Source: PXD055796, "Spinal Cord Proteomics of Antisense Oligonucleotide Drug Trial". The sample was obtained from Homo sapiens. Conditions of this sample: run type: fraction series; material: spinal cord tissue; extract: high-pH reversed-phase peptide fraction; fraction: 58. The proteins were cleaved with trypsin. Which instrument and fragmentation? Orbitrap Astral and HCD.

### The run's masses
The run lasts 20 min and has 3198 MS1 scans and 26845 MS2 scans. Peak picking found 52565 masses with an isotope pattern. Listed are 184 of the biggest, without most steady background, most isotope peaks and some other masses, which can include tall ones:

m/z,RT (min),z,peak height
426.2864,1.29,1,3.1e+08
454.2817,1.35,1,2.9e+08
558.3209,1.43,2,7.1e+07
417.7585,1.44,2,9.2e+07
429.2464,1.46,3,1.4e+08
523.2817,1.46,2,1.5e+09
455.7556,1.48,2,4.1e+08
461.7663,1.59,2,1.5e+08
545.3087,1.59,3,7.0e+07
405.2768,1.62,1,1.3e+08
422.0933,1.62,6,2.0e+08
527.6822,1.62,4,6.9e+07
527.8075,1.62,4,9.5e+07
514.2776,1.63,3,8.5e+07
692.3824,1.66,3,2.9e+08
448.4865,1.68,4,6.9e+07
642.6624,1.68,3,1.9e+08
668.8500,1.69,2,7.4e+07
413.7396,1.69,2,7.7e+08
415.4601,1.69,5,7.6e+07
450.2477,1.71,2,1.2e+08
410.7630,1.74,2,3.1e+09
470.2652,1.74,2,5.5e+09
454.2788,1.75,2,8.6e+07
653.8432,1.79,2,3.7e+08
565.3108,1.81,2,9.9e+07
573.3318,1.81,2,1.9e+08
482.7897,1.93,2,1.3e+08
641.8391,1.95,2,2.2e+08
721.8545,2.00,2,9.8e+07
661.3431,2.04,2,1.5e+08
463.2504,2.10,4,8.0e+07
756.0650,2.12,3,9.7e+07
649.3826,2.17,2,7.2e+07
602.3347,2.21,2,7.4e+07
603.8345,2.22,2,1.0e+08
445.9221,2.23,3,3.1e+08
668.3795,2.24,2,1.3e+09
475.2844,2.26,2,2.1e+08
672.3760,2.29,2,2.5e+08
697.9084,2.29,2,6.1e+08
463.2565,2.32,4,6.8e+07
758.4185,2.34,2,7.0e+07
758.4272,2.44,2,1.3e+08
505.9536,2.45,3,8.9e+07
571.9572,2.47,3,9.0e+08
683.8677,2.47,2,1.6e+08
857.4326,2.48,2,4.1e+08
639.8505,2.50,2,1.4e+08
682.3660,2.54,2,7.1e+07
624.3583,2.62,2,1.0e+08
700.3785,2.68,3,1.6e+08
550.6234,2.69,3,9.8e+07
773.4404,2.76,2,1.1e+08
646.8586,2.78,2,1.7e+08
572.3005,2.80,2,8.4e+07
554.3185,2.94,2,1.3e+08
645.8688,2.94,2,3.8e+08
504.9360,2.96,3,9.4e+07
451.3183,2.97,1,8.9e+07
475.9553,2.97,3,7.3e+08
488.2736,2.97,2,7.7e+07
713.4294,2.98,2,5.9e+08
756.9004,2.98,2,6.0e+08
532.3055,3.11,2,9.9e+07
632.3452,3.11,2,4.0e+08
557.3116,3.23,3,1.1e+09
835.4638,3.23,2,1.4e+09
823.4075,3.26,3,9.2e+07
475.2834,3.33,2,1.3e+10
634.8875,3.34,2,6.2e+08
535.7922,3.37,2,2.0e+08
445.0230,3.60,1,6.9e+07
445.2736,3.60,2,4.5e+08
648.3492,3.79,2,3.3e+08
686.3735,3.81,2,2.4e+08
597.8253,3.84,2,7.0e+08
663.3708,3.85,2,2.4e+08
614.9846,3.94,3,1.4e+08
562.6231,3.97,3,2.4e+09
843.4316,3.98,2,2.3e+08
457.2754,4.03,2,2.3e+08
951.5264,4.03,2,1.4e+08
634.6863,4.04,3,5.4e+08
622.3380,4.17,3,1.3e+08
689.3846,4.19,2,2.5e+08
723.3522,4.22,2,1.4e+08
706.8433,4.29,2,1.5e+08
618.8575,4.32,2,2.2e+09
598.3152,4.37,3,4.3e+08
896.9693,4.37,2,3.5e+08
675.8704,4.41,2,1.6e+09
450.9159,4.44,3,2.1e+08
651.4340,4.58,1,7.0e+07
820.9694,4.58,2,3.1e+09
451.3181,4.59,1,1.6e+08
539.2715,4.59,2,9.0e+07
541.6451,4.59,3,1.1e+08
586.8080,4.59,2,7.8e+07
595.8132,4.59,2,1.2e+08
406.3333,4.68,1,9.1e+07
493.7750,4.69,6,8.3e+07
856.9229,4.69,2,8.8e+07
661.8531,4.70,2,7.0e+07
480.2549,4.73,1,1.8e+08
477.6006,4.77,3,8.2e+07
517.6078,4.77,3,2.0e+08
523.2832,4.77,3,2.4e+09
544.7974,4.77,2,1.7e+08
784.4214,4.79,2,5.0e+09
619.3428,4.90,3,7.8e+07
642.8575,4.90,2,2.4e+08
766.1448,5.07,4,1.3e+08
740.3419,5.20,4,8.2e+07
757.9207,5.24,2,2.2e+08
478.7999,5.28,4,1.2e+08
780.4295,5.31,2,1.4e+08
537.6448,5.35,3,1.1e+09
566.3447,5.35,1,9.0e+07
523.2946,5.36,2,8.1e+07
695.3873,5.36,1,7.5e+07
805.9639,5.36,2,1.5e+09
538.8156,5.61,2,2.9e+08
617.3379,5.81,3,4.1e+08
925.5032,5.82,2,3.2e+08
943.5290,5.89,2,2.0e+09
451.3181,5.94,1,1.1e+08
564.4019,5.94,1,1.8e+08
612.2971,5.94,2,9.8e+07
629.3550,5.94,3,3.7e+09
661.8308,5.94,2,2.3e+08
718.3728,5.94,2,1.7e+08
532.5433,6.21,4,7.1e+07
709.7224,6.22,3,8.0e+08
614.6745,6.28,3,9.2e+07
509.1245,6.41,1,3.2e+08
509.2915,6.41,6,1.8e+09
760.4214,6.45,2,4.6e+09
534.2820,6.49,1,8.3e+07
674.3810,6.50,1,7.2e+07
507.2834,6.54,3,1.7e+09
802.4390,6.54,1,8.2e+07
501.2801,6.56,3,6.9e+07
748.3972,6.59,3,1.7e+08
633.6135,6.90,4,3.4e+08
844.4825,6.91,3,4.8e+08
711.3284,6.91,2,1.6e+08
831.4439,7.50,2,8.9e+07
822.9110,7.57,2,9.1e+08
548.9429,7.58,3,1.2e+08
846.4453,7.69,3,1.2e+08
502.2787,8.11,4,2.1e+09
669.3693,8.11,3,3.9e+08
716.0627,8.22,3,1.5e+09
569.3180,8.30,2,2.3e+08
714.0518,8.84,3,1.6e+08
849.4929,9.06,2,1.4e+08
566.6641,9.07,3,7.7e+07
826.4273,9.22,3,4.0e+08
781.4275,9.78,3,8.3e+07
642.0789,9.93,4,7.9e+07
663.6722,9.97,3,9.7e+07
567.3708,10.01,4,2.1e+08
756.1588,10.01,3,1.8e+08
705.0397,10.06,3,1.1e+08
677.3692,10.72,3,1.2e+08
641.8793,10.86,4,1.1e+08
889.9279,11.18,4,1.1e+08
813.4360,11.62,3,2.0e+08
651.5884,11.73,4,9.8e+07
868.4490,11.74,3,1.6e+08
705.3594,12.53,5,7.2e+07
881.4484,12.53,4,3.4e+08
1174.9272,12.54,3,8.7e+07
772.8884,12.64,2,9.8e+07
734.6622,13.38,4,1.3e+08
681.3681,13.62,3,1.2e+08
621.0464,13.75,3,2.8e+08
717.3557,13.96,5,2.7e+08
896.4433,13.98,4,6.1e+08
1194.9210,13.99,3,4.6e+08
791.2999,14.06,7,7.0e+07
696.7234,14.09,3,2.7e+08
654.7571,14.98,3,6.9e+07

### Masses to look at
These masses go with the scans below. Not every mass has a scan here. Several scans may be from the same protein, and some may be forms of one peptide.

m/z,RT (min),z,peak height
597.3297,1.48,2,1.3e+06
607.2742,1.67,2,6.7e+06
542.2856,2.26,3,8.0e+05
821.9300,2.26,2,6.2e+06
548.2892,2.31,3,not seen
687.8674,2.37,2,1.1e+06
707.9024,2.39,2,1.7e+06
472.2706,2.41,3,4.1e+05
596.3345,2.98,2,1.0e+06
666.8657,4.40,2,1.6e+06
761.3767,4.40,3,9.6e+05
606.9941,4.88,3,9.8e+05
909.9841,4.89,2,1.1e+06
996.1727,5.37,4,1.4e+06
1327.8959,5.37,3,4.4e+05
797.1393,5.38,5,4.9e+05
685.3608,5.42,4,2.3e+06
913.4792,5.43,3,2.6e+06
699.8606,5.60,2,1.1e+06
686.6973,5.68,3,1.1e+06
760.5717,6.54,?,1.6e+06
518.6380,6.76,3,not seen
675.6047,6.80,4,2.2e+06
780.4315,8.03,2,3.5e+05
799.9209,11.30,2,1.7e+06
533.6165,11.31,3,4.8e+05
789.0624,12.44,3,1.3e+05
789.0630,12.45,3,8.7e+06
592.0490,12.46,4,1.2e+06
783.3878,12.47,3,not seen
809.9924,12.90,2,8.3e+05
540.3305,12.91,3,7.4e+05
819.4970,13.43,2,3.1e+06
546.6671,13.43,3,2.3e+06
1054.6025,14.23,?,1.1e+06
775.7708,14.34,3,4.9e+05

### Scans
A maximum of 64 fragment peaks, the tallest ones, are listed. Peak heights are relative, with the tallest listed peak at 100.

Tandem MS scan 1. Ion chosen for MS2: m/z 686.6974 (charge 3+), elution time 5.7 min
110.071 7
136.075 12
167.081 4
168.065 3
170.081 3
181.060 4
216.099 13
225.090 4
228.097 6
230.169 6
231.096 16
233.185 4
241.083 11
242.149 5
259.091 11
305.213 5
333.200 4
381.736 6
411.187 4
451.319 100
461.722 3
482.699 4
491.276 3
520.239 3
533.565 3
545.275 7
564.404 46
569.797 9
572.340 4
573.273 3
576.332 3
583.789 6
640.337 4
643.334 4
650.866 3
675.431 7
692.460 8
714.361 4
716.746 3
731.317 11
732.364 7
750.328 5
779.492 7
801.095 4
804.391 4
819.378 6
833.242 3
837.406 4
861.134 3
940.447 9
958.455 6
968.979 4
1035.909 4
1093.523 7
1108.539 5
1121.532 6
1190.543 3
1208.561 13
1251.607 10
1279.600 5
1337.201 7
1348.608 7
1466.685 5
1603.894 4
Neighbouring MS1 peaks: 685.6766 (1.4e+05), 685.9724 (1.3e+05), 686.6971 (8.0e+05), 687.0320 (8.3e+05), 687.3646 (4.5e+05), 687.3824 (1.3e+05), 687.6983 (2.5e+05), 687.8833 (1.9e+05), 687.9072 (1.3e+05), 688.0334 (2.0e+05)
Proposed sequence: EELGFRPEYSASQLK[TMTpro]
Probability: 0.99
Protein: Poly [ADP-ribose] polymerase 1 (PARP1, P09874)
Peaks accounted for: [(136.075, "immonium Y"), (216.099, "int(SQ)"), (231.096, "a2"), (241.083, "b2-H2O"), (242.149, "int(QL)"), (259.091, "b2"), (305.213, "intact tag"), (381.736, "y4-NH3 2+"), (411.187, "b4-H2O"), (451.319, "y1"), (564.404, "y2"), (675.431, "y3-NH3"), (692.460, "y3"), (714.361, "b6-H2O"), (732.364, "b6"), (779.492, "y4"), (804.391, "b14 2+"), (940.447, "b8-H2O"), (958.455, "b8"), (1093.523, "a9"), (1121.532, "b9"), (1190.543, "b10-H2O"), (1208.561, "b10"), (1279.600, "b11"), (1348.608, "b12-H2O")]

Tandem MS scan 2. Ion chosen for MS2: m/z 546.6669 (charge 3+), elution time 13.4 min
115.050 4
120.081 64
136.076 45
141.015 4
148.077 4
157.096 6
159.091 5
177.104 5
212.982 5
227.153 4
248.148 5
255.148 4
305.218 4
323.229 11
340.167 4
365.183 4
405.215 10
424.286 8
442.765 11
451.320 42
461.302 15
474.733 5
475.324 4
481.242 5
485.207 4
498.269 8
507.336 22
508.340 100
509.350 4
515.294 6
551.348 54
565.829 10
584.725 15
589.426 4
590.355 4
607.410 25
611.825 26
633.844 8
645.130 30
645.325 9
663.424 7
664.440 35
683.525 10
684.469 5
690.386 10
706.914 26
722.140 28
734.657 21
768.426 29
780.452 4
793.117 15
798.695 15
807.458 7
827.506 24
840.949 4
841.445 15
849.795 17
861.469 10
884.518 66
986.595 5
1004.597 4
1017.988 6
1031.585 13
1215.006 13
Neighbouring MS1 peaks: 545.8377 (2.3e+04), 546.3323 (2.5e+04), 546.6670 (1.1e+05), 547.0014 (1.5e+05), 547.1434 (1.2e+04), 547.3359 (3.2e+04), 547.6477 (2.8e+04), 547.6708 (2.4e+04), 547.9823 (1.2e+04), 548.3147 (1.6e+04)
Proposed sequence: [TMTpro]-FVLYGFVGK[TMTpro]
Probability: 0.99
Protein: Tenascin-X (TNXB, P22105)
Peaks accounted for: [(120.081, "immonium F"), (136.076, "immonium Y"), (157.096, "int(VG)"), (424.286, "a1"), (451.320, "y1"), (481.242, "int(LYGF)"), (508.340, "y2"), (551.348, "b2"), (607.410, "y3"), (664.440, "b3"), (827.506, "b4"), (884.518, "b5"), (1031.585, "b6")]

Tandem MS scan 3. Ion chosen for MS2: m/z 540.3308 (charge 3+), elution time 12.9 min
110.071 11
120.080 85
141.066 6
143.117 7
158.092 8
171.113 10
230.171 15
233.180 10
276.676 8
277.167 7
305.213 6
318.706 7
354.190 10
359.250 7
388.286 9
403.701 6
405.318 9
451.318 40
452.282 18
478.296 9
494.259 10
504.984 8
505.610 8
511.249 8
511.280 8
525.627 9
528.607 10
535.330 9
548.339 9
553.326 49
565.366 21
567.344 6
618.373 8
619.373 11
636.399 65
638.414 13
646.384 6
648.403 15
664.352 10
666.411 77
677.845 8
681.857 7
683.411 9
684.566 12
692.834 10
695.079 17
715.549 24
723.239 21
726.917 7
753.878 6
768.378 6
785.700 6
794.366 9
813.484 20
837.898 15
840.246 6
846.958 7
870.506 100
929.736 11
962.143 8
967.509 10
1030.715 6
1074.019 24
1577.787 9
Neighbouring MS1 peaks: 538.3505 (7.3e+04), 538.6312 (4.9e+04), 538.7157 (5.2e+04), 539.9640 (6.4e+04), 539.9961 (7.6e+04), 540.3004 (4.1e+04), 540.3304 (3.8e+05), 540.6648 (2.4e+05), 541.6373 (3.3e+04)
Proposed sequence: [TMTpro]-FTLFGIANK[TMTpro]
Probability: 0.99
Protein: Tenascin-X (TNXB, P22105)
Peaks accounted for: [(120.080, "immonium F"), (143.117, "int(GI-CO)"), (171.113, "int(GI)"), (305.213, "intact tag"), (318.706, "y3 2+"), (451.318, "y1"), (452.282, "b1"), (535.330, "b2-H2O"), (548.339, "y2-NH3"), (553.326, "b2"), (565.366, "y2"), (619.373, "y3-NH3"), (636.399, "y3"), (638.414, "a3"), (648.403, "b3-H2O"), (666.411, "b3"), (813.484, "b4"), (870.506, "b5")]

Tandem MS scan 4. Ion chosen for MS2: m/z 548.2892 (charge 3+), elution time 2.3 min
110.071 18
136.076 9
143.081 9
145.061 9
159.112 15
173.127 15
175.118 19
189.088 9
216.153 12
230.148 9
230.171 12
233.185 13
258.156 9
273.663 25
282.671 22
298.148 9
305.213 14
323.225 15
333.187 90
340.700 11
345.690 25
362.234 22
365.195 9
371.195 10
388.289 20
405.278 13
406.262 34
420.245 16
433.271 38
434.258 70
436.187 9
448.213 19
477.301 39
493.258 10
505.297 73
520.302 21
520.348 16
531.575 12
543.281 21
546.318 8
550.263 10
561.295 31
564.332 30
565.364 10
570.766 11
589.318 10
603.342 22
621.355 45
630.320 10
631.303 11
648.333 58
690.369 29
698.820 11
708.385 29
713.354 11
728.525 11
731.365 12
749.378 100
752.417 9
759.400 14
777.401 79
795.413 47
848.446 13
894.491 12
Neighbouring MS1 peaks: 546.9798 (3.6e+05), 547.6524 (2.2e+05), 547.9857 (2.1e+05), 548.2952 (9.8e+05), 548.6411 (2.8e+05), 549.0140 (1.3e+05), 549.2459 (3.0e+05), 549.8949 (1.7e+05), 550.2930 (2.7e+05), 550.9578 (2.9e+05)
Proposed sequence: [TMTpro]-TASGSSVTSLDGTR
Probability: 0.99
Protein: Protein NDRG1 (NDRG1, Q92597)
Peaks accounted for: [(145.061, "int(SG)"), (175.118, "y1"), (189.088, "int(TS)"), (258.156, "y2-H2O"), (305.213, "intact tag"), (333.187, "y3"), (406.262, "b1"), (448.213, "y4"), (477.301, "b2"), (543.281, "y5-H2O"), (546.318, "b3-H2O"), (561.295, "y5"), (564.332, "b3"), (603.342, "b4-H2O"), (621.355, "b4"), (630.320, "y6-H2O"), (631.303, "y6-NH3"), (648.333, "y6"), (690.369, "b5-H2O"), (708.385, "b5"), (731.365, "y7-H2O"), (749.378, "y7"), (777.401, "b6-H2O"), (795.413, "b6"), (848.446, "y8"), (894.491, "b7")]

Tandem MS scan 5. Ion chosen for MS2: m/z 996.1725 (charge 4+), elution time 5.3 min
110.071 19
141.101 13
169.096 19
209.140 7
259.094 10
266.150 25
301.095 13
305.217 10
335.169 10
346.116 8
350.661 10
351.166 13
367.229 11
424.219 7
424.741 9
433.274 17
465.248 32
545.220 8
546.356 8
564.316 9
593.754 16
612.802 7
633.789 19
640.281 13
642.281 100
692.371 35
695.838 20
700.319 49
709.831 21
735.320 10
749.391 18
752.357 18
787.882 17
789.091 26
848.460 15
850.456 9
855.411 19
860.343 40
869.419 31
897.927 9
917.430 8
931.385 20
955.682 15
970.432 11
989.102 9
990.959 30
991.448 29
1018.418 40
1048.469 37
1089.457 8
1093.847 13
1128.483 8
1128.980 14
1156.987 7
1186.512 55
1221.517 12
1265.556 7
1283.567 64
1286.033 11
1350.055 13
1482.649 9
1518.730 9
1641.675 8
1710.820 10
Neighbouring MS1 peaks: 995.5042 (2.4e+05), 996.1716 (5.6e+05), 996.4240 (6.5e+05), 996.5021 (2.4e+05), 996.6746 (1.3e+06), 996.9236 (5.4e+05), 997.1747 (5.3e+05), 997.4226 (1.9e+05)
Proposed sequence: [TMTpro]-C[Carbamidomethyl]VQGVC[Carbamidomethyl]LC[Carbamidomethyl]HVGYGGEDC[Carbamidomethyl]GQEEPPASAC[Carbamidomethyl]PGGC[Carbamidomethyl]GPR
Probability: 0.99
Protein: Tenascin-X (TNXB, P22105)
Peaks accounted for: [(110.071, "immonium H"), (141.101, "int(PA-CO)"), (169.096, "int(PA)"), (259.094, "int(EE)"), (266.150, "int(PPA)"), (305.217, "intact tag"), (346.116, "int(C[Carbamidomethyl]GQ)"), (350.661, "y7 2+"), (424.219, "int(PPASA)"), (465.248, "b1"), (564.316, "b2"), (593.754, "y12 2+"), (642.281, "y13 2+"), (692.371, "b3"), (700.319, "y7"), (709.831, "b9 2+"), (749.391, "b4"), (787.882, "b11 2+"), (848.460, "b5"), (860.343, "y8"), (869.419, "b12 2+"), (897.927, "b13 2+"), (917.430, "b14-H2O 2+"), (931.385, "y9"), (990.959, "b15 2+"), (991.448, "b6-NH3"), (1018.418, "y10"), (1048.469, "b16 2+"), (1089.457, "y11"), (1128.483, "b17 2+"), (1128.980, "b17 2+ isotope"), (1156.987, "b18 2+"), (1186.512, "y12"), (1265.556, "y13-H2O"), (1283.567, "y13"), (1350.055, "b21 2+"), (1482.649, "b24 2+"), (1641.675, "b27 2+")]

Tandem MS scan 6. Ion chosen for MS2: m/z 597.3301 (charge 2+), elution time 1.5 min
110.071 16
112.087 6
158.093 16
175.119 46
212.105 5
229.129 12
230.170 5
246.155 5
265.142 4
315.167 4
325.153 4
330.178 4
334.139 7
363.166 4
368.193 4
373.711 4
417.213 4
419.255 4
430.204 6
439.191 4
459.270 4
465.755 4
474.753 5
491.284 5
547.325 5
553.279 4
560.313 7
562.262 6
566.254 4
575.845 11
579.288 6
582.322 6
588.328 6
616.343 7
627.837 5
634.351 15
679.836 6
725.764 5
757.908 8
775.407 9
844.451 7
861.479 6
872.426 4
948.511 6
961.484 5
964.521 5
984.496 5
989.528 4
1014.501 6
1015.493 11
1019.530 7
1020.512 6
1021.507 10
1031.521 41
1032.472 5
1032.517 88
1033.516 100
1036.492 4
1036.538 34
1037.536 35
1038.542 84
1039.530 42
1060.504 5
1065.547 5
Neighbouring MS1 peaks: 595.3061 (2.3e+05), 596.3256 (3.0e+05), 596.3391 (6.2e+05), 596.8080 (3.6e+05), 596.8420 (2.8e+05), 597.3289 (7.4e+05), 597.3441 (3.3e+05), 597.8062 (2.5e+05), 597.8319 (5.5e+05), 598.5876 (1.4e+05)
Proposed sequence: [TMTpro]-NSQLNSAR
Probability: 0.98
Protein: Isoform 2 of Endophilin-B1 (SH3GLB1, Q9Y371-2)
Peaks accounted for: [(112.087, "immonium R-NH3"), (158.093, "y1-NH3"), (175.119, "y1"), (229.129, "y2-NH3"), (246.155, "y2"), (419.255, "b1"), (430.204, "y4-NH3"), (560.313, "y5"), (588.328, "prec-H2O 2+"), (616.343, "b3-H2O"), (634.351, "b3"), (775.407, "y7"), (844.451, "b5-NH3"), (861.479, "b5"), (948.511, "b6"), (1019.530, "b7")]

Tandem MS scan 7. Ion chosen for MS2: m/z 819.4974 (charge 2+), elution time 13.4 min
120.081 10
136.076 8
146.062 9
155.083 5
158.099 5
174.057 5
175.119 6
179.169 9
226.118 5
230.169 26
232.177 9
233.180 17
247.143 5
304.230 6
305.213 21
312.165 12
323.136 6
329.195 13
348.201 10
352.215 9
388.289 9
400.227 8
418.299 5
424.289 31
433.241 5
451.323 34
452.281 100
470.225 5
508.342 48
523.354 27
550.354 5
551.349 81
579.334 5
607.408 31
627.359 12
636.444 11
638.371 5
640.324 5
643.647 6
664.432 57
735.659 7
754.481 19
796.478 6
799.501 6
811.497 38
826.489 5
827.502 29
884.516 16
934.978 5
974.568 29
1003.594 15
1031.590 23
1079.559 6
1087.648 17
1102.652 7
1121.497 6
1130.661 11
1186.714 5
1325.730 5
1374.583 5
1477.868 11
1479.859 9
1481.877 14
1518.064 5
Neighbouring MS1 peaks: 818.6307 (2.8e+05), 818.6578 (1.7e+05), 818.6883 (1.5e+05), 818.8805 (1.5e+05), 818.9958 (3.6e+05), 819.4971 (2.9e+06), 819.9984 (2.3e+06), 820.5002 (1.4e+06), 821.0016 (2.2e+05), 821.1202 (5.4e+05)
The same neutral mass as scan 2, in a different charge state and at about the same time. The peaks in common include that scan's b2, b3, b4, b5, b6, y1, y2 and y3.
Proposed sequence: [TMTpro]-FVLYGFVGK[TMTpro]
Probability: 0.99
Protein: Tenascin-X (TNXB, P22105)
Peaks accounted for: [(120.081, "immonium F"), (136.076, "immonium Y"), (247.143, "int(FV)"), (305.213, "intact tag"), (424.289, "a1"), (451.323, "y1"), (452.281, "b1"), (508.342, "y2"), (523.354, "a2"), (551.349, "b2"), (607.408, "y3"), (636.444, "a3"), (664.432, "b3"), (754.481, "y4"), (799.501, "a4"), (811.497, "y5"), (827.502, "b4"), (884.516, "b5"), (974.568, "y6"), (1003.594, "a6"), (1031.590, "b6"), (1087.648, "y7"), (1130.661, "b7"), (1186.714, "y8")]

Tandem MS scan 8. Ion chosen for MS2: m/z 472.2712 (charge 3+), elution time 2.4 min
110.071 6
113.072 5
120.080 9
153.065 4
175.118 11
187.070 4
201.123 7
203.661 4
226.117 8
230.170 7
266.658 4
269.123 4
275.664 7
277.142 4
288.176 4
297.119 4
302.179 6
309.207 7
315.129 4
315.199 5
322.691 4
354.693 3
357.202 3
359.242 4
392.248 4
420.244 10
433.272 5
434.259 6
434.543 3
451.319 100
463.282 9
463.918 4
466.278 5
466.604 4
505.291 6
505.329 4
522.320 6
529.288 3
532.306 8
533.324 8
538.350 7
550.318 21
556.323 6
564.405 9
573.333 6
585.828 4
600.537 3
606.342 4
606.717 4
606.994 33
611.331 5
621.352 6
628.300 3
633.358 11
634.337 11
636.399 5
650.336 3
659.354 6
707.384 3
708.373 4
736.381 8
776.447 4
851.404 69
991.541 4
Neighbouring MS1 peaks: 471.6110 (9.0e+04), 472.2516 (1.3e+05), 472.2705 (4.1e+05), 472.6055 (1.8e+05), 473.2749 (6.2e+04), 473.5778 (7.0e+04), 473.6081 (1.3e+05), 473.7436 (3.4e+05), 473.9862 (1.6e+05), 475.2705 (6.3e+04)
Proposed sequence: [TMTpro]-SASADDIK[TMTpro]
Probability: 0.98
Protein: DnaJ homolog subfamily B member 2 (DNAJB2, P25686)
Peaks accounted for: [(187.070, "int(AD)"), (392.248, "b1"), (451.319, "y1"), (463.282, "b2"), (466.604, "prec-NH3 3+"), (522.320, "a3"), (532.306, "b3-H2O"), (550.318, "b3"), (564.405, "y2"), (621.352, "b4"), (736.381, "b5"), (776.447, "y4-H2O"), (851.404, "b6")]

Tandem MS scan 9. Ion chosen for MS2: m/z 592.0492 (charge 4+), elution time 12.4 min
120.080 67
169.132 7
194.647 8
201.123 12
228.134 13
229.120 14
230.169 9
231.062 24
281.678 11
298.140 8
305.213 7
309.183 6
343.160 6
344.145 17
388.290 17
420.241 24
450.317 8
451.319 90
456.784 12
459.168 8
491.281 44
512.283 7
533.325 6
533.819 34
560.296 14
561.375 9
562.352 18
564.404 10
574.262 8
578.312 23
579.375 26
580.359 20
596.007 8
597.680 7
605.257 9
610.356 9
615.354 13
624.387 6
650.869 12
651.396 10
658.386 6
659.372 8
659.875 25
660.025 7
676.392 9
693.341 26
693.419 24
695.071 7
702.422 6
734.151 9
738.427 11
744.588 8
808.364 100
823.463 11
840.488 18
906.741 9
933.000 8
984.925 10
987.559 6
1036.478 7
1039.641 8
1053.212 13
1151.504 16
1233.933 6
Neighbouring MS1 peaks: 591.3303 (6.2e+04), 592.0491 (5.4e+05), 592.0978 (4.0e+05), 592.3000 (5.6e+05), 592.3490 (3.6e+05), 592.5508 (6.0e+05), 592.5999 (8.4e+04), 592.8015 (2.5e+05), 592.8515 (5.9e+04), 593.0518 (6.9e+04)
Proposed sequence: [TMTpro]-DASDDLDDLNFFNQK[TMTpro]
Probability: 0.99
Protein: Eukaryotic translation initiation factor 2 subunit 2 (EIF2S2, P20042)
Peaks accounted for: [(120.080, "immonium F"), (201.123, "int(DL-CO)"), (228.134, "int(LN)"), (229.120, "int(DL)"), (231.062, "int(DD)"), (281.678, "y2-NH3 2+"), (305.213, "intact tag"), (343.160, "int(DLN)"), (344.145, "int(DDL)"), (420.241, "b1"), (451.319, "y1"), (491.281, "b2"), (560.296, "b3-H2O"), (562.352, "y2-NH3"), (578.312, "b3"), (579.375, "y2"), (676.392, "y3-NH3"), (693.341, "b4"), (693.419, "y3"), (808.364, "b5"), (823.463, "y4-NH3"), (840.488, "y4"), (987.559, "y5"), (1036.478, "b7"), (1151.504, "b8")]

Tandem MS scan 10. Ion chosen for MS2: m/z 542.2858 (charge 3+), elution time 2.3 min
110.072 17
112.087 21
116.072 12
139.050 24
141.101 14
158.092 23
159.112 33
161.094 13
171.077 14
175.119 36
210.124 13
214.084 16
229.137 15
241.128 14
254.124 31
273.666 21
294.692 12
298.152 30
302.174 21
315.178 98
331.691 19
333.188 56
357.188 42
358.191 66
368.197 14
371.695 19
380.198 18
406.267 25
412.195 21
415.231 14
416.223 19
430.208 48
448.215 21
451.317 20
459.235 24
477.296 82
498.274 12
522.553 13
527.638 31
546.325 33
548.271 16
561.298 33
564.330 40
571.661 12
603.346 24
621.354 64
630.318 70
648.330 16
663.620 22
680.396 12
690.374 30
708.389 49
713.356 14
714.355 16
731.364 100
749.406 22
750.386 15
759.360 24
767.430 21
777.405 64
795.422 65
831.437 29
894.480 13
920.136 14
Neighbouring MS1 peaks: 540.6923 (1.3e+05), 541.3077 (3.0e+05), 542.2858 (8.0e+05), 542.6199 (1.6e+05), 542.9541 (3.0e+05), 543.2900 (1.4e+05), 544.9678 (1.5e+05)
Proposed sequence: [TMTpro]-TASGSSVTS[Dehydrated]LDGTR
Probability: 0.50
Also possible: [TMTpro]-TASGSSVT[Dehydrated]SLDGTR (prob. 0.35)
The peaks do not settle the modification site.
Protein: Protein NDRG1 (NDRG1, Q92597)
Peaks accounted for, assuming the first: [(112.087, "immonium R-NH3"), (158.092, "y1-NH3"), (171.077, "int(TS[Dehydrated])"), (175.119, "y1"), (315.178, "y3-H2O"), (333.188, "y3"), (357.188, "y7-H2O 2+"), (406.267, "b1"), (430.208, "y4-H2O"), (448.215, "y4"), (459.235, "y9 2+"), (477.296, "b2"), (546.325, "b3-H2O"), (561.298, "y5"), (564.330, "b3"), (603.346, "b4-H2O"), (621.354, "b4"), (630.318, "y6"), (690.374, "b5-H2O"), (708.389, "b5"), (713.356, "y7-H2O"), (714.355, "y7-NH3"), (731.364, "y7"), (777.405, "b6-H2O"), (795.422, "b6"), (894.480, "b7")]

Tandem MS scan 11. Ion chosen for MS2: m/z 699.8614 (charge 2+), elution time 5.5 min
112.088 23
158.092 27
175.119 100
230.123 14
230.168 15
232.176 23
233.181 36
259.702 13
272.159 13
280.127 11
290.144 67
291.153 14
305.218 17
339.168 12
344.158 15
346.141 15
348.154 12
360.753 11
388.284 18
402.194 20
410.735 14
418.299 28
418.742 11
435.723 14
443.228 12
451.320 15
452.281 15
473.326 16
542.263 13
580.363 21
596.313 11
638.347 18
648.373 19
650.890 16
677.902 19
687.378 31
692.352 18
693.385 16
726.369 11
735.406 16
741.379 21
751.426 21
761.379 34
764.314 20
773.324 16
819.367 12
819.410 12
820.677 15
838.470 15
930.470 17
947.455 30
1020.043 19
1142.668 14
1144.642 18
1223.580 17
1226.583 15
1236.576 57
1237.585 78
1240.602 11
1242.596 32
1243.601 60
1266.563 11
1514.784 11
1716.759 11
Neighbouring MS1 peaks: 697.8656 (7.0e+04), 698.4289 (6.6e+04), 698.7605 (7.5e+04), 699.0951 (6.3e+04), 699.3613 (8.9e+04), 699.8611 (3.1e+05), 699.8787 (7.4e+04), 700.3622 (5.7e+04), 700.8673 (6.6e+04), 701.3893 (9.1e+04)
Proposed sequence: [TMTpro]-FADLSEAAN[Deamidated]R
Probability: 0.99
Protein: Vimentin (VIM, P08670)
Peaks accounted for: [(112.088, "immonium R-NH3"), (158.092, "y1-NH3"), (175.119, "y1"), (290.144, "y2"), (344.158, "y3-NH3"), (452.281, "b1"), (638.347, "b3"), (751.426, "b4"), (761.379, "y7"), (838.470, "b5"), (947.455, "y9")]

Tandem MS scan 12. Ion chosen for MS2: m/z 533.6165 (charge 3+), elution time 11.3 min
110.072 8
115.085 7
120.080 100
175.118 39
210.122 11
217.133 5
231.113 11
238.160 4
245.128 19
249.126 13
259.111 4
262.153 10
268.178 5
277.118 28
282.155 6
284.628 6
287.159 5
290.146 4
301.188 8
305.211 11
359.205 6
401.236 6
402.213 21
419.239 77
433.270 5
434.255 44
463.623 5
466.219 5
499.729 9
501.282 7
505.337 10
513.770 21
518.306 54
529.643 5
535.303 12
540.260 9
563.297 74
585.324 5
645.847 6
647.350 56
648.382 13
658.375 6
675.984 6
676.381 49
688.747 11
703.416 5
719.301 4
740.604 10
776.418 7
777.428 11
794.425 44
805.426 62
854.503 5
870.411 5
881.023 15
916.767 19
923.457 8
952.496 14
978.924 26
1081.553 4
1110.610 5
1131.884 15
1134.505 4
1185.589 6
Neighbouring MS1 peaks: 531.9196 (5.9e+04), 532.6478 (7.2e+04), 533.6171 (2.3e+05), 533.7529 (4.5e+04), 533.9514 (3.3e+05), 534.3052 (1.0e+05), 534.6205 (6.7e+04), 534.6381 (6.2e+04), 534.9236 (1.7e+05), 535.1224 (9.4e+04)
Proposed sequence: [TMTpro]-EELEFEVPFR
Probability: 0.99
Protein: FACT complex subunit SPT16 (SUPT16H, Q9Y5B9)
Peaks accounted for: [(120.080, "immonium F"), (175.118, "y1"), (210.122, "y3 2+"), (217.133, "int(PF-CO)"), (245.128, "int(PF)"), (277.118, "int(EF)"), (305.211, "intact tag"), (402.213, "y3-NH3"), (419.239, "y3"), (434.255, "b1"), (501.282, "y4-NH3"), (518.306, "y4"), (535.303, "a2"), (563.297, "b2"), (647.350, "y5"), (648.382, "a3"), (658.375, "b3-H2O"), (676.381, "b3"), (777.428, "a4"), (794.425, "y6"), (805.426, "b4"), (923.457, "y7"), (952.496, "b5")]

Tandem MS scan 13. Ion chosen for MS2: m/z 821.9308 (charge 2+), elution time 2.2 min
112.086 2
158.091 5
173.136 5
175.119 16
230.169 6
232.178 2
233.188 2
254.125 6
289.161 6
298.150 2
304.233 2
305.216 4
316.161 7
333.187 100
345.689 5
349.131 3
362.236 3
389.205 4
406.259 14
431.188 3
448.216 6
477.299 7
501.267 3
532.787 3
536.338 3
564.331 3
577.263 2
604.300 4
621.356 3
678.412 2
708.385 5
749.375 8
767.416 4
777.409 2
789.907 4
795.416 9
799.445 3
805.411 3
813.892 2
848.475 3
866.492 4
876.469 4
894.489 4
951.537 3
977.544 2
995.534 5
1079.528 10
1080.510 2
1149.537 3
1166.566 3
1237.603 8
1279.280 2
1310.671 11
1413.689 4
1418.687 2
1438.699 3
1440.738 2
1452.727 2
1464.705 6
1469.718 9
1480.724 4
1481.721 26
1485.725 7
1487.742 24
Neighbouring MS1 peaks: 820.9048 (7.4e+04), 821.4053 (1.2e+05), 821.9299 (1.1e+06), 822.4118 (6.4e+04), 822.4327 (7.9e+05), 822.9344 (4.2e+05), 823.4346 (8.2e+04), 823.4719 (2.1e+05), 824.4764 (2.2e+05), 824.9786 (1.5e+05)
The same neutral mass as scan 4, in a different charge state and at about the same time. Recurring here: that scan's b4, b5, b6, b7, y1, y3, y4 and y7.
Proposed sequence: [TMTpro]-TASGSSVTSLDGTR
Probability: 0.99
Protein: Protein NDRG1 (NDRG1, Q92597)
Peaks accounted for: [(112.086, "immonium R-NH3"), (158.091, "y1-NH3"), (175.119, "y1"), (305.216, "intact tag"), (316.161, "y3-NH3"), (333.187, "y3"), (406.259, "b1"), (431.188, "y4-NH3"), (448.216, "y4"), (477.299, "b2"), (536.338, "a3"), (564.331, "b3"), (621.356, "b4"), (708.385, "b5"), (749.375, "y7"), (777.409, "b6-H2O"), (795.416, "b6"), (866.492, "a7"), (876.469, "b7-H2O"), (894.489, "b7"), (995.534, "b8"), (1079.528, "y11"), (1149.537, "y12-NH3"), (1166.566, "y12"), (1237.603, "y13"), (1310.671, "b11")]

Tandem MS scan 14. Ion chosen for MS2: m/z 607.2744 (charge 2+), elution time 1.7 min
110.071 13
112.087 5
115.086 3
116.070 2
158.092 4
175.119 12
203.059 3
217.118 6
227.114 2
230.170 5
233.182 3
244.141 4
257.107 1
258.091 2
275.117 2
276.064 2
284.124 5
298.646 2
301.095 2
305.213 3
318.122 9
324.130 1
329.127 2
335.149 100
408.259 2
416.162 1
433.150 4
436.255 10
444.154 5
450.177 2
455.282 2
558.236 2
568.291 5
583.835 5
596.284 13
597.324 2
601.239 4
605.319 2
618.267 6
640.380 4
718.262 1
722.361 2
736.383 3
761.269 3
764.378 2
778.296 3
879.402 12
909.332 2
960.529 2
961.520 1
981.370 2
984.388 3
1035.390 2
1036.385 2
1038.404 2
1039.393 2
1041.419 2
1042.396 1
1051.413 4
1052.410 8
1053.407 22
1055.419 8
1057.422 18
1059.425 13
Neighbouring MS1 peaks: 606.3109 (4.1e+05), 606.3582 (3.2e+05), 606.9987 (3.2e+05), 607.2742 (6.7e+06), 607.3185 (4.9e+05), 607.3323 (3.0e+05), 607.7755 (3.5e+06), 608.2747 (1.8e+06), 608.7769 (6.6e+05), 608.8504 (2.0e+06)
Proposed sequence: [TMTpro]-MC[Carbamidomethyl]PADC[Carbamidomethyl]R
Probability: 0.98
Protein: Tenascin-X (TNXB, P22105)
Peaks accounted for: [(112.087, "immonium R-NH3"), (158.092, "y1-NH3"), (175.119, "y1"), (258.091, "int(C[Carbamidomethyl]P)"), (276.064, "int(DC[Carbamidomethyl])"), (284.124, "int(PAD)"), (305.213, "intact tag"), (318.122, "y2-NH3"), (329.127, "int(C[Carbamidomethyl]PA)"), (335.149, "y2"), (408.259, "a1"), (433.150, "y3-NH3"), (436.255, "b1"), (444.154, "int(C[Carbamidomethyl]PAD)"), (450.177, "y3"), (568.291, "a2"), (596.284, "b2"), (601.239, "y5-NH3"), (618.267, "y5"), (736.383, "a4"), (761.269, "y6-NH3"), (764.378, "b4"), (778.296, "y6"), (879.402, "b5")]

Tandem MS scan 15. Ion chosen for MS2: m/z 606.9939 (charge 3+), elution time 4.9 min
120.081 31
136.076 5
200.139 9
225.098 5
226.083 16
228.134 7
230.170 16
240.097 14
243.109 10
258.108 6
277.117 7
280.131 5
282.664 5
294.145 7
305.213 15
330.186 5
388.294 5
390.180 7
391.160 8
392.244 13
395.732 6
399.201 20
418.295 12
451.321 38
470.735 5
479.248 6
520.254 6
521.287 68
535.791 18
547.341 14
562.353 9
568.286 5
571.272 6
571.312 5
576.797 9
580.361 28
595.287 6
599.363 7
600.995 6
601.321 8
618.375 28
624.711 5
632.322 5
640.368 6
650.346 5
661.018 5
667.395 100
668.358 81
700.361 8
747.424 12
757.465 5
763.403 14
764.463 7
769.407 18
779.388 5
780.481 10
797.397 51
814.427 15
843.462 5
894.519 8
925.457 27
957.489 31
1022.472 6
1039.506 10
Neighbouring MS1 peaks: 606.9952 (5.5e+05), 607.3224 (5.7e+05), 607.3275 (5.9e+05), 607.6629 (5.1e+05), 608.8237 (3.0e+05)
Proposed sequence: [TMTpro]-SEFEQNLSEK[TMTpro]
Probability: 0.99
Protein: MICOS complex subunit MIC60 (IMMT, Q16891)
Peaks accounted for: [(120.081, "immonium F"), (200.139, "int(NL-CO)"), (228.134, "int(NL)"), (240.097, "int(EQ-H2O)"), (243.109, "int(QN)"), (258.108, "int(EQ)"), (277.117, "int(EF)"), (305.213, "intact tag"), (392.244, "b1"), (451.321, "y1"), (521.287, "b2"), (562.353, "y2-H2O"), (580.361, "y2"), (600.995, "prec-H2O 3+"), (601.321, "prec-NH3 3+"), (640.368, "a3"), (650.346, "b3-H2O"), (667.395, "y3"), (668.358, "b3"), (769.407, "a4"), (779.388, "b4-H2O"), (780.481, "y4"), (797.397, "b4"), (894.519, "y5"), (925.457, "b5"), (1022.472, "b6-NH3"), (1039.506, "b6")]

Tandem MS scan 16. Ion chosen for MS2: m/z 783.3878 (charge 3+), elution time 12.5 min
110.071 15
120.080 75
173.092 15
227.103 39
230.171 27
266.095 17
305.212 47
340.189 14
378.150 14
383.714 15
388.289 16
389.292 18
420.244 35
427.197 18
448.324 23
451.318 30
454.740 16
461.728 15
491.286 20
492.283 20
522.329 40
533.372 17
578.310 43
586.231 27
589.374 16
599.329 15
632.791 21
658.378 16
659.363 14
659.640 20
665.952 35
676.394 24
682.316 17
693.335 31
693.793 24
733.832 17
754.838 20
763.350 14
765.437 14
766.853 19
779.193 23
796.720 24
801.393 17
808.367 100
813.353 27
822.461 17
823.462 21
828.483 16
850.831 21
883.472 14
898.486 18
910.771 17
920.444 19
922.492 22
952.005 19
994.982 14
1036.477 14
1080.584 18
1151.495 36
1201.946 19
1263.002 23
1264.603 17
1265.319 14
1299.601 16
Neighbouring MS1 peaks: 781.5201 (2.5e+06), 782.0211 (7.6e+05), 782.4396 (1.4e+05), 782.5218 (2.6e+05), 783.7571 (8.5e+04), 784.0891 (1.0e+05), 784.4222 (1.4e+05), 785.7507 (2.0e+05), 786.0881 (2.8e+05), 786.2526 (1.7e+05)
Proposed sequence: [TMTpro]-DASDDLDDLNFFN[Ammonia-loss]QK[TMTpro]
Probability: 0.50
Also possible: [TMTpro]-DASDDLDDLNFFNQ[Ammonia-loss]K[TMTpro] (prob. 0.25)
The peaks do not settle the modification site.
Protein: Eukaryotic translation initiation factor 2 subunit 2 (EIF2S2, P20042), if the peptide is right
Peaks accounted for, assuming the first: [(120.080, "immonium F"), (305.212, "intact tag"), (420.244, "b1"), (451.318, "y1"), (491.286, "b2"), (578.310, "b3"), (599.329, "y7 2+"), (659.363, "y3-NH3"), (676.394, "y3"), (693.335, "b4"), (808.367, "b5"), (823.462, "y4"), (920.444, "y13-H2O 2+"), (1036.477, "b7"), (1151.495, "b8"), (1264.603, "b9")]

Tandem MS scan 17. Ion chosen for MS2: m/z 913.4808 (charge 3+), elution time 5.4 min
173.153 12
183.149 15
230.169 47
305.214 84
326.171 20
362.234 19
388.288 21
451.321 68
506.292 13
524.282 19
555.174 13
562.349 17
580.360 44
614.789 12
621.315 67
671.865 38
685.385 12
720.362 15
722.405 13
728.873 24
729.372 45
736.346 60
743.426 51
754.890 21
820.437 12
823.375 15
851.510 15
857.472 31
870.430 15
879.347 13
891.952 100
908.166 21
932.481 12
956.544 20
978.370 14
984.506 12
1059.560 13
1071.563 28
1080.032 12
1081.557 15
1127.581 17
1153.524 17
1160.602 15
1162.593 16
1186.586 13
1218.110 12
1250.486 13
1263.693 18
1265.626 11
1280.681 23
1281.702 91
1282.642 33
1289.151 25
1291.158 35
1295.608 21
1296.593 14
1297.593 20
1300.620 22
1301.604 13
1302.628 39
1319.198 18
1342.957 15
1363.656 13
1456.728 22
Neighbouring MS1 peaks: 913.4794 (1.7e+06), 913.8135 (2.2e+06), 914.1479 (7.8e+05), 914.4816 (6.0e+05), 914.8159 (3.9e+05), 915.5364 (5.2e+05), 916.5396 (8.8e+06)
Proposed sequence: [TMTpro]-GGSDDSSK[TMTpro]DPIDVNYEK[TMTpro]
Probability: 0.99
Protein: Poly [ADP-ribose] polymerase 1 (PARP1, P09874)
Peaks accounted for: [(305.214, "intact tag"), (326.171, "int(DPI)"), (362.234, "b1"), (451.321, "y1"), (506.292, "b3"), (562.349, "y2-H2O"), (580.360, "y2"), (621.315, "b4"), (671.865, "b8 2+"), (720.362, "b9-H2O 2+"), (722.405, "int(DSSK[TMTpro])"), (729.372, "b9 2+"), (736.346, "b5"), (743.426, "y3"), (823.375, "b6"), (857.472, "y4"), (891.952, "b12 2+"), (932.481, "b13-H2O 2+"), (956.544, "y5"), (1059.560, "y13 2+"), (1071.563, "y6"), (1080.032, "b15 2+"), (1160.602, "y15 2+"), (1263.693, "y8-H2O"), (1281.702, "y8")]

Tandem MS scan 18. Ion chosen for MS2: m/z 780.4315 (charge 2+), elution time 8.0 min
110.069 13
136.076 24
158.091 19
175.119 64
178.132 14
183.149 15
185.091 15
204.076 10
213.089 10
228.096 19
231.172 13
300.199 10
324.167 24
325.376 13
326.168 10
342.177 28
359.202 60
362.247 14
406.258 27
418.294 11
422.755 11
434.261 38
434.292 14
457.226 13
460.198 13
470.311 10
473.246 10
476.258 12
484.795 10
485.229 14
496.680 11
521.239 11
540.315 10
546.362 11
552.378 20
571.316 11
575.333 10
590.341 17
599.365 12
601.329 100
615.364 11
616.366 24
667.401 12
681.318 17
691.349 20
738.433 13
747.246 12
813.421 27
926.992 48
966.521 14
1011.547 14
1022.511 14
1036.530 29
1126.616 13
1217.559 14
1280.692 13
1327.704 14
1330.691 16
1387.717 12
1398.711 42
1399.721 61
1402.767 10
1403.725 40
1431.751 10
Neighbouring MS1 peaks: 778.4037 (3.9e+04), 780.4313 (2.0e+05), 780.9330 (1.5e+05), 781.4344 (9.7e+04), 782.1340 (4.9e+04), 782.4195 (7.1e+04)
Proposed sequence: [TMTpro]-EVTIPDLEPSR
Probability: 0.99
Protein: Tenascin-X (TNXB, P22105)
Peaks accounted for: [(158.091, "y1-NH3"), (175.119, "y1"), (342.177, "y3-NH3"), (359.202, "y3"), (406.258, "a1"), (434.261, "b1"), (601.329, "y5"), (616.366, "b3-H2O"), (813.421, "y7"), (1126.616, "y10"), (1280.692, "b9-H2O")]

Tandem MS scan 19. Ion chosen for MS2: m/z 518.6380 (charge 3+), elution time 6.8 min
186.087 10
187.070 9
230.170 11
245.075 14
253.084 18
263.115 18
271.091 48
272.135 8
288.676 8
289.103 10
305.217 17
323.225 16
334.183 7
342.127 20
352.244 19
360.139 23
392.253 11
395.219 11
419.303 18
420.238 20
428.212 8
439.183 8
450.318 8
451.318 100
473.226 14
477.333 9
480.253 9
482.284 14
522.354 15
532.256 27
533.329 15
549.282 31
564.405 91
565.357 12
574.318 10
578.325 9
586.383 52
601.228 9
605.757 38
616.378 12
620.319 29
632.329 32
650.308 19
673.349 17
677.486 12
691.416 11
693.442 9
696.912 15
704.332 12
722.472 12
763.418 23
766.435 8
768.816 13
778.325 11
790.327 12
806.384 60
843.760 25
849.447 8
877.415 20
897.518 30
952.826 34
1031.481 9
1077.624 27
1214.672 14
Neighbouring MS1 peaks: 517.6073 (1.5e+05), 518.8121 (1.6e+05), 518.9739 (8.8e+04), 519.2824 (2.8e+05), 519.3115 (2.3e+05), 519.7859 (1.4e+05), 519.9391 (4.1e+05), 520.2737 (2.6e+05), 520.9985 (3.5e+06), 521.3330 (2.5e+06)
Proposed sequence: [TMTpro]-DEAADALLK[TMTpro]
Probability: 0.99
Protein: MICOS complex subunit MIC60 (IMMT, Q16891)
Peaks accounted for: [(420.238, "b1"), (451.318, "y1"), (549.282, "b2"), (564.405, "y2"), (620.319, "b3"), (673.349, "b4-H2O"), (677.486, "y3"), (806.384, "b5"), (877.415, "b6")]

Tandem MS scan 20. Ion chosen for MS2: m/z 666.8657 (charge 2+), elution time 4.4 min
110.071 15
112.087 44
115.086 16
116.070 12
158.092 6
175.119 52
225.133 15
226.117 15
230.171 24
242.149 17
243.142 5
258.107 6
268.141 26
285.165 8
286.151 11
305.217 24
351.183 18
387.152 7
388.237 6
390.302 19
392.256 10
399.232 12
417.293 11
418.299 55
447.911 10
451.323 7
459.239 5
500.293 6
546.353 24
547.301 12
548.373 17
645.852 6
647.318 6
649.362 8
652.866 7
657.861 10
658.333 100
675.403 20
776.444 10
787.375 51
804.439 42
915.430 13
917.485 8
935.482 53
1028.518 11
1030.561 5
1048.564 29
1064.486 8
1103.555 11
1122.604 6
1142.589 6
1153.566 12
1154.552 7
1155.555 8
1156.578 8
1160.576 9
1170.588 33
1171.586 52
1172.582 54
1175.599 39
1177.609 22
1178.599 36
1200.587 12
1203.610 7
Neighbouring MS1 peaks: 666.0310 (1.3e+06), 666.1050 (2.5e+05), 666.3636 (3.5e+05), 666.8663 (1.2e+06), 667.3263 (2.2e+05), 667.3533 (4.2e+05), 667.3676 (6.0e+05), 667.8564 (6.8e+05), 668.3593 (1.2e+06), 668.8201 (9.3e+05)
Proposed sequence: no peptide assigned

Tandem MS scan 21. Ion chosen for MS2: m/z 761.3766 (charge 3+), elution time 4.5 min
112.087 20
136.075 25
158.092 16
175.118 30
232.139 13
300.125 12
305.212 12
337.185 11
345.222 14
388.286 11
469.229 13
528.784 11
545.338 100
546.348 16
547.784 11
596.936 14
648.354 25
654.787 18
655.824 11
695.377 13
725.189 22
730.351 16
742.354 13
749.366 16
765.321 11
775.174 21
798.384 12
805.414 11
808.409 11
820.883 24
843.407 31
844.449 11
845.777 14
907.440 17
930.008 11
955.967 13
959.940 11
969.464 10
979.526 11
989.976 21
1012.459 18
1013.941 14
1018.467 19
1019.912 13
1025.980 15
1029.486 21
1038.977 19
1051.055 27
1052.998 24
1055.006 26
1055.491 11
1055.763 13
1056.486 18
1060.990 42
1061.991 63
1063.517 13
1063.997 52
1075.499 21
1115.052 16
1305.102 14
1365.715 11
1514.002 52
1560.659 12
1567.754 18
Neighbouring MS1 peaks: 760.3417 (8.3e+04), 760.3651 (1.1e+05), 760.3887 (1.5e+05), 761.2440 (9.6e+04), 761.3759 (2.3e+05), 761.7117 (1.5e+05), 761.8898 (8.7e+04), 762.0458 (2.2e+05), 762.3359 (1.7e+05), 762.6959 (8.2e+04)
Proposed sequence: [TMTpro]-YETSSTSAGDRYDSLLGR
Probability: 0.99
Protein: Protein phosphatase 1 regulatory subunit 12A (PPP1R12A, O14974)
Peaks accounted for: [(112.087, "immonium R-NH3"), (136.075, "immonium Y"), (158.092, "y1-NH3"), (175.118, "y1"), (232.139, "y2"), (305.212, "intact tag"), (345.222, "y3"), (545.338, "y5"), (547.784, "y9 2+"), (730.351, "b11 2+"), (749.366, "y14 2+"), (805.414, "y7-H2O"), (843.407, "y16 2+"), (969.464, "b15 2+"), (979.526, "y8"), (1025.980, "b16 2+")]

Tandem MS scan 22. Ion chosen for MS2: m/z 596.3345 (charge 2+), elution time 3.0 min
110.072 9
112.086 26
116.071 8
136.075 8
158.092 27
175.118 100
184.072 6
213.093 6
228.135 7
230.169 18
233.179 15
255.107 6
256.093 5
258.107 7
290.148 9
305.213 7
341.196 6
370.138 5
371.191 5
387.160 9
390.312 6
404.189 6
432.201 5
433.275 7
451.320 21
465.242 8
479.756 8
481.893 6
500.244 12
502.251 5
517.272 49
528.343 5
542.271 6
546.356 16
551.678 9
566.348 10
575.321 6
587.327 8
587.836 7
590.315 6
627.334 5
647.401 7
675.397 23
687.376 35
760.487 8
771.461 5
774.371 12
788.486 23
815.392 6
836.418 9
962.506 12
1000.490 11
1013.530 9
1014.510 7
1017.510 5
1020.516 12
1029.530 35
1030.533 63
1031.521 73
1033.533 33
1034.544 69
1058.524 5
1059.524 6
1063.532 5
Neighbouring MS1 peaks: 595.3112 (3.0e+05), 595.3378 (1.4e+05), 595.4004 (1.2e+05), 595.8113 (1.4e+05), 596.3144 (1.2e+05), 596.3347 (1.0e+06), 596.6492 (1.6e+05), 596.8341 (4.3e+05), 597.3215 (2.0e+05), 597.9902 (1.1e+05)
Proposed sequence: [TMTpro]-LQELNDR
Probability: 0.99
Protein: Vimentin (VIM, P08670) (or a close relative)
Peaks accounted for: [(112.086, "immonium R-NH3"), (158.092, "y1-NH3"), (175.118, "y1"), (290.148, "y2"), (305.213, "intact tag"), (371.191, "int(QEL)"), (387.160, "y3-NH3"), (404.189, "y3"), (500.244, "y4-NH3"), (517.272, "y4"), (528.343, "b2-H2O"), (546.356, "b2"), (587.327, "prec-H2O 2+"), (647.401, "a3"), (675.397, "b3"), (760.487, "a4"), (771.461, "b4-NH3"), (774.371, "y6"), (788.486, "b4")]

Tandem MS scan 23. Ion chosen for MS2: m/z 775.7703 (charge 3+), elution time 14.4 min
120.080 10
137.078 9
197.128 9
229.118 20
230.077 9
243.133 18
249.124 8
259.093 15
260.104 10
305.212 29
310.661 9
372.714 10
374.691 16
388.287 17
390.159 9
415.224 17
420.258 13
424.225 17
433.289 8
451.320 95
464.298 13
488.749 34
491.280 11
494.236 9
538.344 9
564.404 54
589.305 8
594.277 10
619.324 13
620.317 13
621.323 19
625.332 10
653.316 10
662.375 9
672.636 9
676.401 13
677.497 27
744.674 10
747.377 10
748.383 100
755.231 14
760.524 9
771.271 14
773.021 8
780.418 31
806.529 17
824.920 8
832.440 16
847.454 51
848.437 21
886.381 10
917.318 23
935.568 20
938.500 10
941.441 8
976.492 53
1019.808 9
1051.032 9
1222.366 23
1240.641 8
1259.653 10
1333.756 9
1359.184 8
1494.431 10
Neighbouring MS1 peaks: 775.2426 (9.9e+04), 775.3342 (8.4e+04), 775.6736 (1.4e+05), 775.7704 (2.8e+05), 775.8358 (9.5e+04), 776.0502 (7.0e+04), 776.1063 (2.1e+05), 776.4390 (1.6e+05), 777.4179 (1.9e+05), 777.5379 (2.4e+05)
Proposed sequence: [TMTpro]-GEEQVELSTIEELIK[TMTpro]
Probability: 0.99
Protein: Phospholipid transfer protein C2CD2L (C2CD2L, O14523)
Peaks accounted for: [(305.212, "intact tag"), (451.320, "y1"), (491.280, "b2"), (564.404, "y2"), (620.317, "b3"), (677.497, "y3"), (748.383, "b4"), (806.529, "y4"), (847.454, "b5"), (935.568, "y5"), (976.492, "b6"), (1259.653, "b9-H2O")]

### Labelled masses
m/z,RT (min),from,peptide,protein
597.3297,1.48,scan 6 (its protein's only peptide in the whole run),[TMTpro]-NSQLNSAR,SH3GLB1 (rests on one peptide)
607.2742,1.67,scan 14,[TMTpro]-MC[Carbamidomethyl]PADC[Carbamidomethyl]R,TNXB
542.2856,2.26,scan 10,[TMTpro]-TASGSSVTS[Dehydrated]LDGTR (site uncertain),NDRG1
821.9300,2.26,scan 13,[TMTpro]-TASGSSVTSLDGTR,NDRG1
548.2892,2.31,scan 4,[TMTpro]-TASGSSVTSLDGTR,NDRG1
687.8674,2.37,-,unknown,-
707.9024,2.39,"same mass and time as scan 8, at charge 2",[TMTpro]-SASADDIK[TMTpro],DNAJB2
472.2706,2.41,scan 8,[TMTpro]-SASADDIK[TMTpro],DNAJB2
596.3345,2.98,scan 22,[TMTpro]-LQELNDR,VIM (or a close relative)
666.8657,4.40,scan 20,unknown,-
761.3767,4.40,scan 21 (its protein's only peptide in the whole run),[TMTpro]-YETSSTSAGDRYDSLLGR,PPP1R12A (rests on one peptide)
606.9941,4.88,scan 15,[TMTpro]-SEFEQNLSEK[TMTpro],IMMT
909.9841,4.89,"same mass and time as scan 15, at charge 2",[TMTpro]-SEFEQNLSEK[TMTpro],IMMT
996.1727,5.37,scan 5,[TMTpro]-C[Carbamidomethyl]VQGVC[Carbamidomethyl]LC[Carbamidomethyl]HVGYGGEDC[Carbamidomethyl]GQEEPPASAC[Carbamidomethyl]PGGC[Carbamidomethyl]GPR,TNXB
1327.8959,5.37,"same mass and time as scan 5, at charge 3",[TMTpro]-C[Carbamidomethyl]VQGVC[Carbamidomethyl]LC[Carbamidomethyl]HVGYGGEDC[Carbamidomethyl]GQEEPPASAC[Carbamidomethyl]PGGC[Carbamidomethyl]GPR,TNXB
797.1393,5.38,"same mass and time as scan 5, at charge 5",[TMTpro]-C[Carbamidomethyl]VQGVC[Carbamidomethyl]LC[Carbamidomethyl]HVGYGGEDC[Carbamidomethyl]GQEEPPASAC[Carbamidomethyl]PGGC[Carbamidomethyl]GPR,TNXB
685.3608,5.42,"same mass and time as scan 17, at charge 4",[TMTpro]-GGSDDSSK[TMTpro]DPIDVNYEK[TMTpro],PARP1
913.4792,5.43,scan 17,[TMTpro]-GGSDDSSK[TMTpro]DPIDVNYEK[TMTpro],PARP1
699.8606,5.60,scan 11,[TMTpro]-FADLSEAAN[Deamidated]R,VIM
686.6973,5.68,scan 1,EELGFRPEYSASQLK[TMTpro],PARP1
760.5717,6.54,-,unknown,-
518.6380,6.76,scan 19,[TMTpro]-DEAADALLK[TMTpro],IMMT
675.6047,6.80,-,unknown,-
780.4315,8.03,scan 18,[TMTpro]-EVTIPDLEPSR,TNXB
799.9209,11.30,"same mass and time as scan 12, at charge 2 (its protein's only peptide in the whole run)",[TMTpro]-EELEFEVPFR,SUPT16H (rests on one peptide)
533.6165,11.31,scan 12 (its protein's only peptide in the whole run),[TMTpro]-EELEFEVPFR,SUPT16H (rests on one peptide)
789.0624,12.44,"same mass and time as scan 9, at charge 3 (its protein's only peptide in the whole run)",[TMTpro]-DASDDLDDLNFFNQK[TMTpro],EIF2S2 (rests on one peptide)
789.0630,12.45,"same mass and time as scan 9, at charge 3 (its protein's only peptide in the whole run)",[TMTpro]-DASDDLDDLNFFNQK[TMTpro],EIF2S2 (rests on one peptide)
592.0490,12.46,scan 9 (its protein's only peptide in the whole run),[TMTpro]-DASDDLDDLNFFNQK[TMTpro],EIF2S2 (rests on one peptide)
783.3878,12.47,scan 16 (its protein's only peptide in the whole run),[TMTpro]-DASDDLDDLNFFN[Ammonia-loss]QK[TMTpro] (only a guess),"EIF2S2, if the peptide is right (rests on one peptide)"
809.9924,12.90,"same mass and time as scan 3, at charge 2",[TMTpro]-FTLFGIANK[TMTpro],TNXB
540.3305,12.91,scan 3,[TMTpro]-FTLFGIANK[TMTpro],TNXB
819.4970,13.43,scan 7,[TMTpro]-FVLYGFVGK[TMTpro],TNXB
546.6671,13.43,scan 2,[TMTpro]-FVLYGFVGK[TMTpro],TNXB
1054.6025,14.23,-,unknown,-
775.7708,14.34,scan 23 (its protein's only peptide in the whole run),[TMTpro]-GEEQVELSTIEELIK[TMTpro],C2CD2L (rests on one peptide)

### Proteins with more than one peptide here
- Scans 1 and 17: 2 peptides of Poly [ADP-ribose] polymerase 1 (PARP1, P09874). These scans cover residues 168-182 and 780-796 of its 1014 residues.
- Scans 2, 3, 5, 7, 14 and 18: 5 peptides of Tenascin-X (TNXB, P22105). These scans cover residues 651-657, 662-695, 1128-1136, 1225-1233 and 1629-1639 of its 4244 residues.
- Scans 11 and 22: 2 peptides of Vimentin (VIM, P08670). These scans cover residues 107-113 and 295-304 of its 466 residues. 1 of the peptides could also come from a close relative.
- Scans 15 and 19: 2 peptides of MICOS complex subunit MIC60 (IMMT, Q16891). These scans cover residues 289-297 and 507-516 of its 758 residues.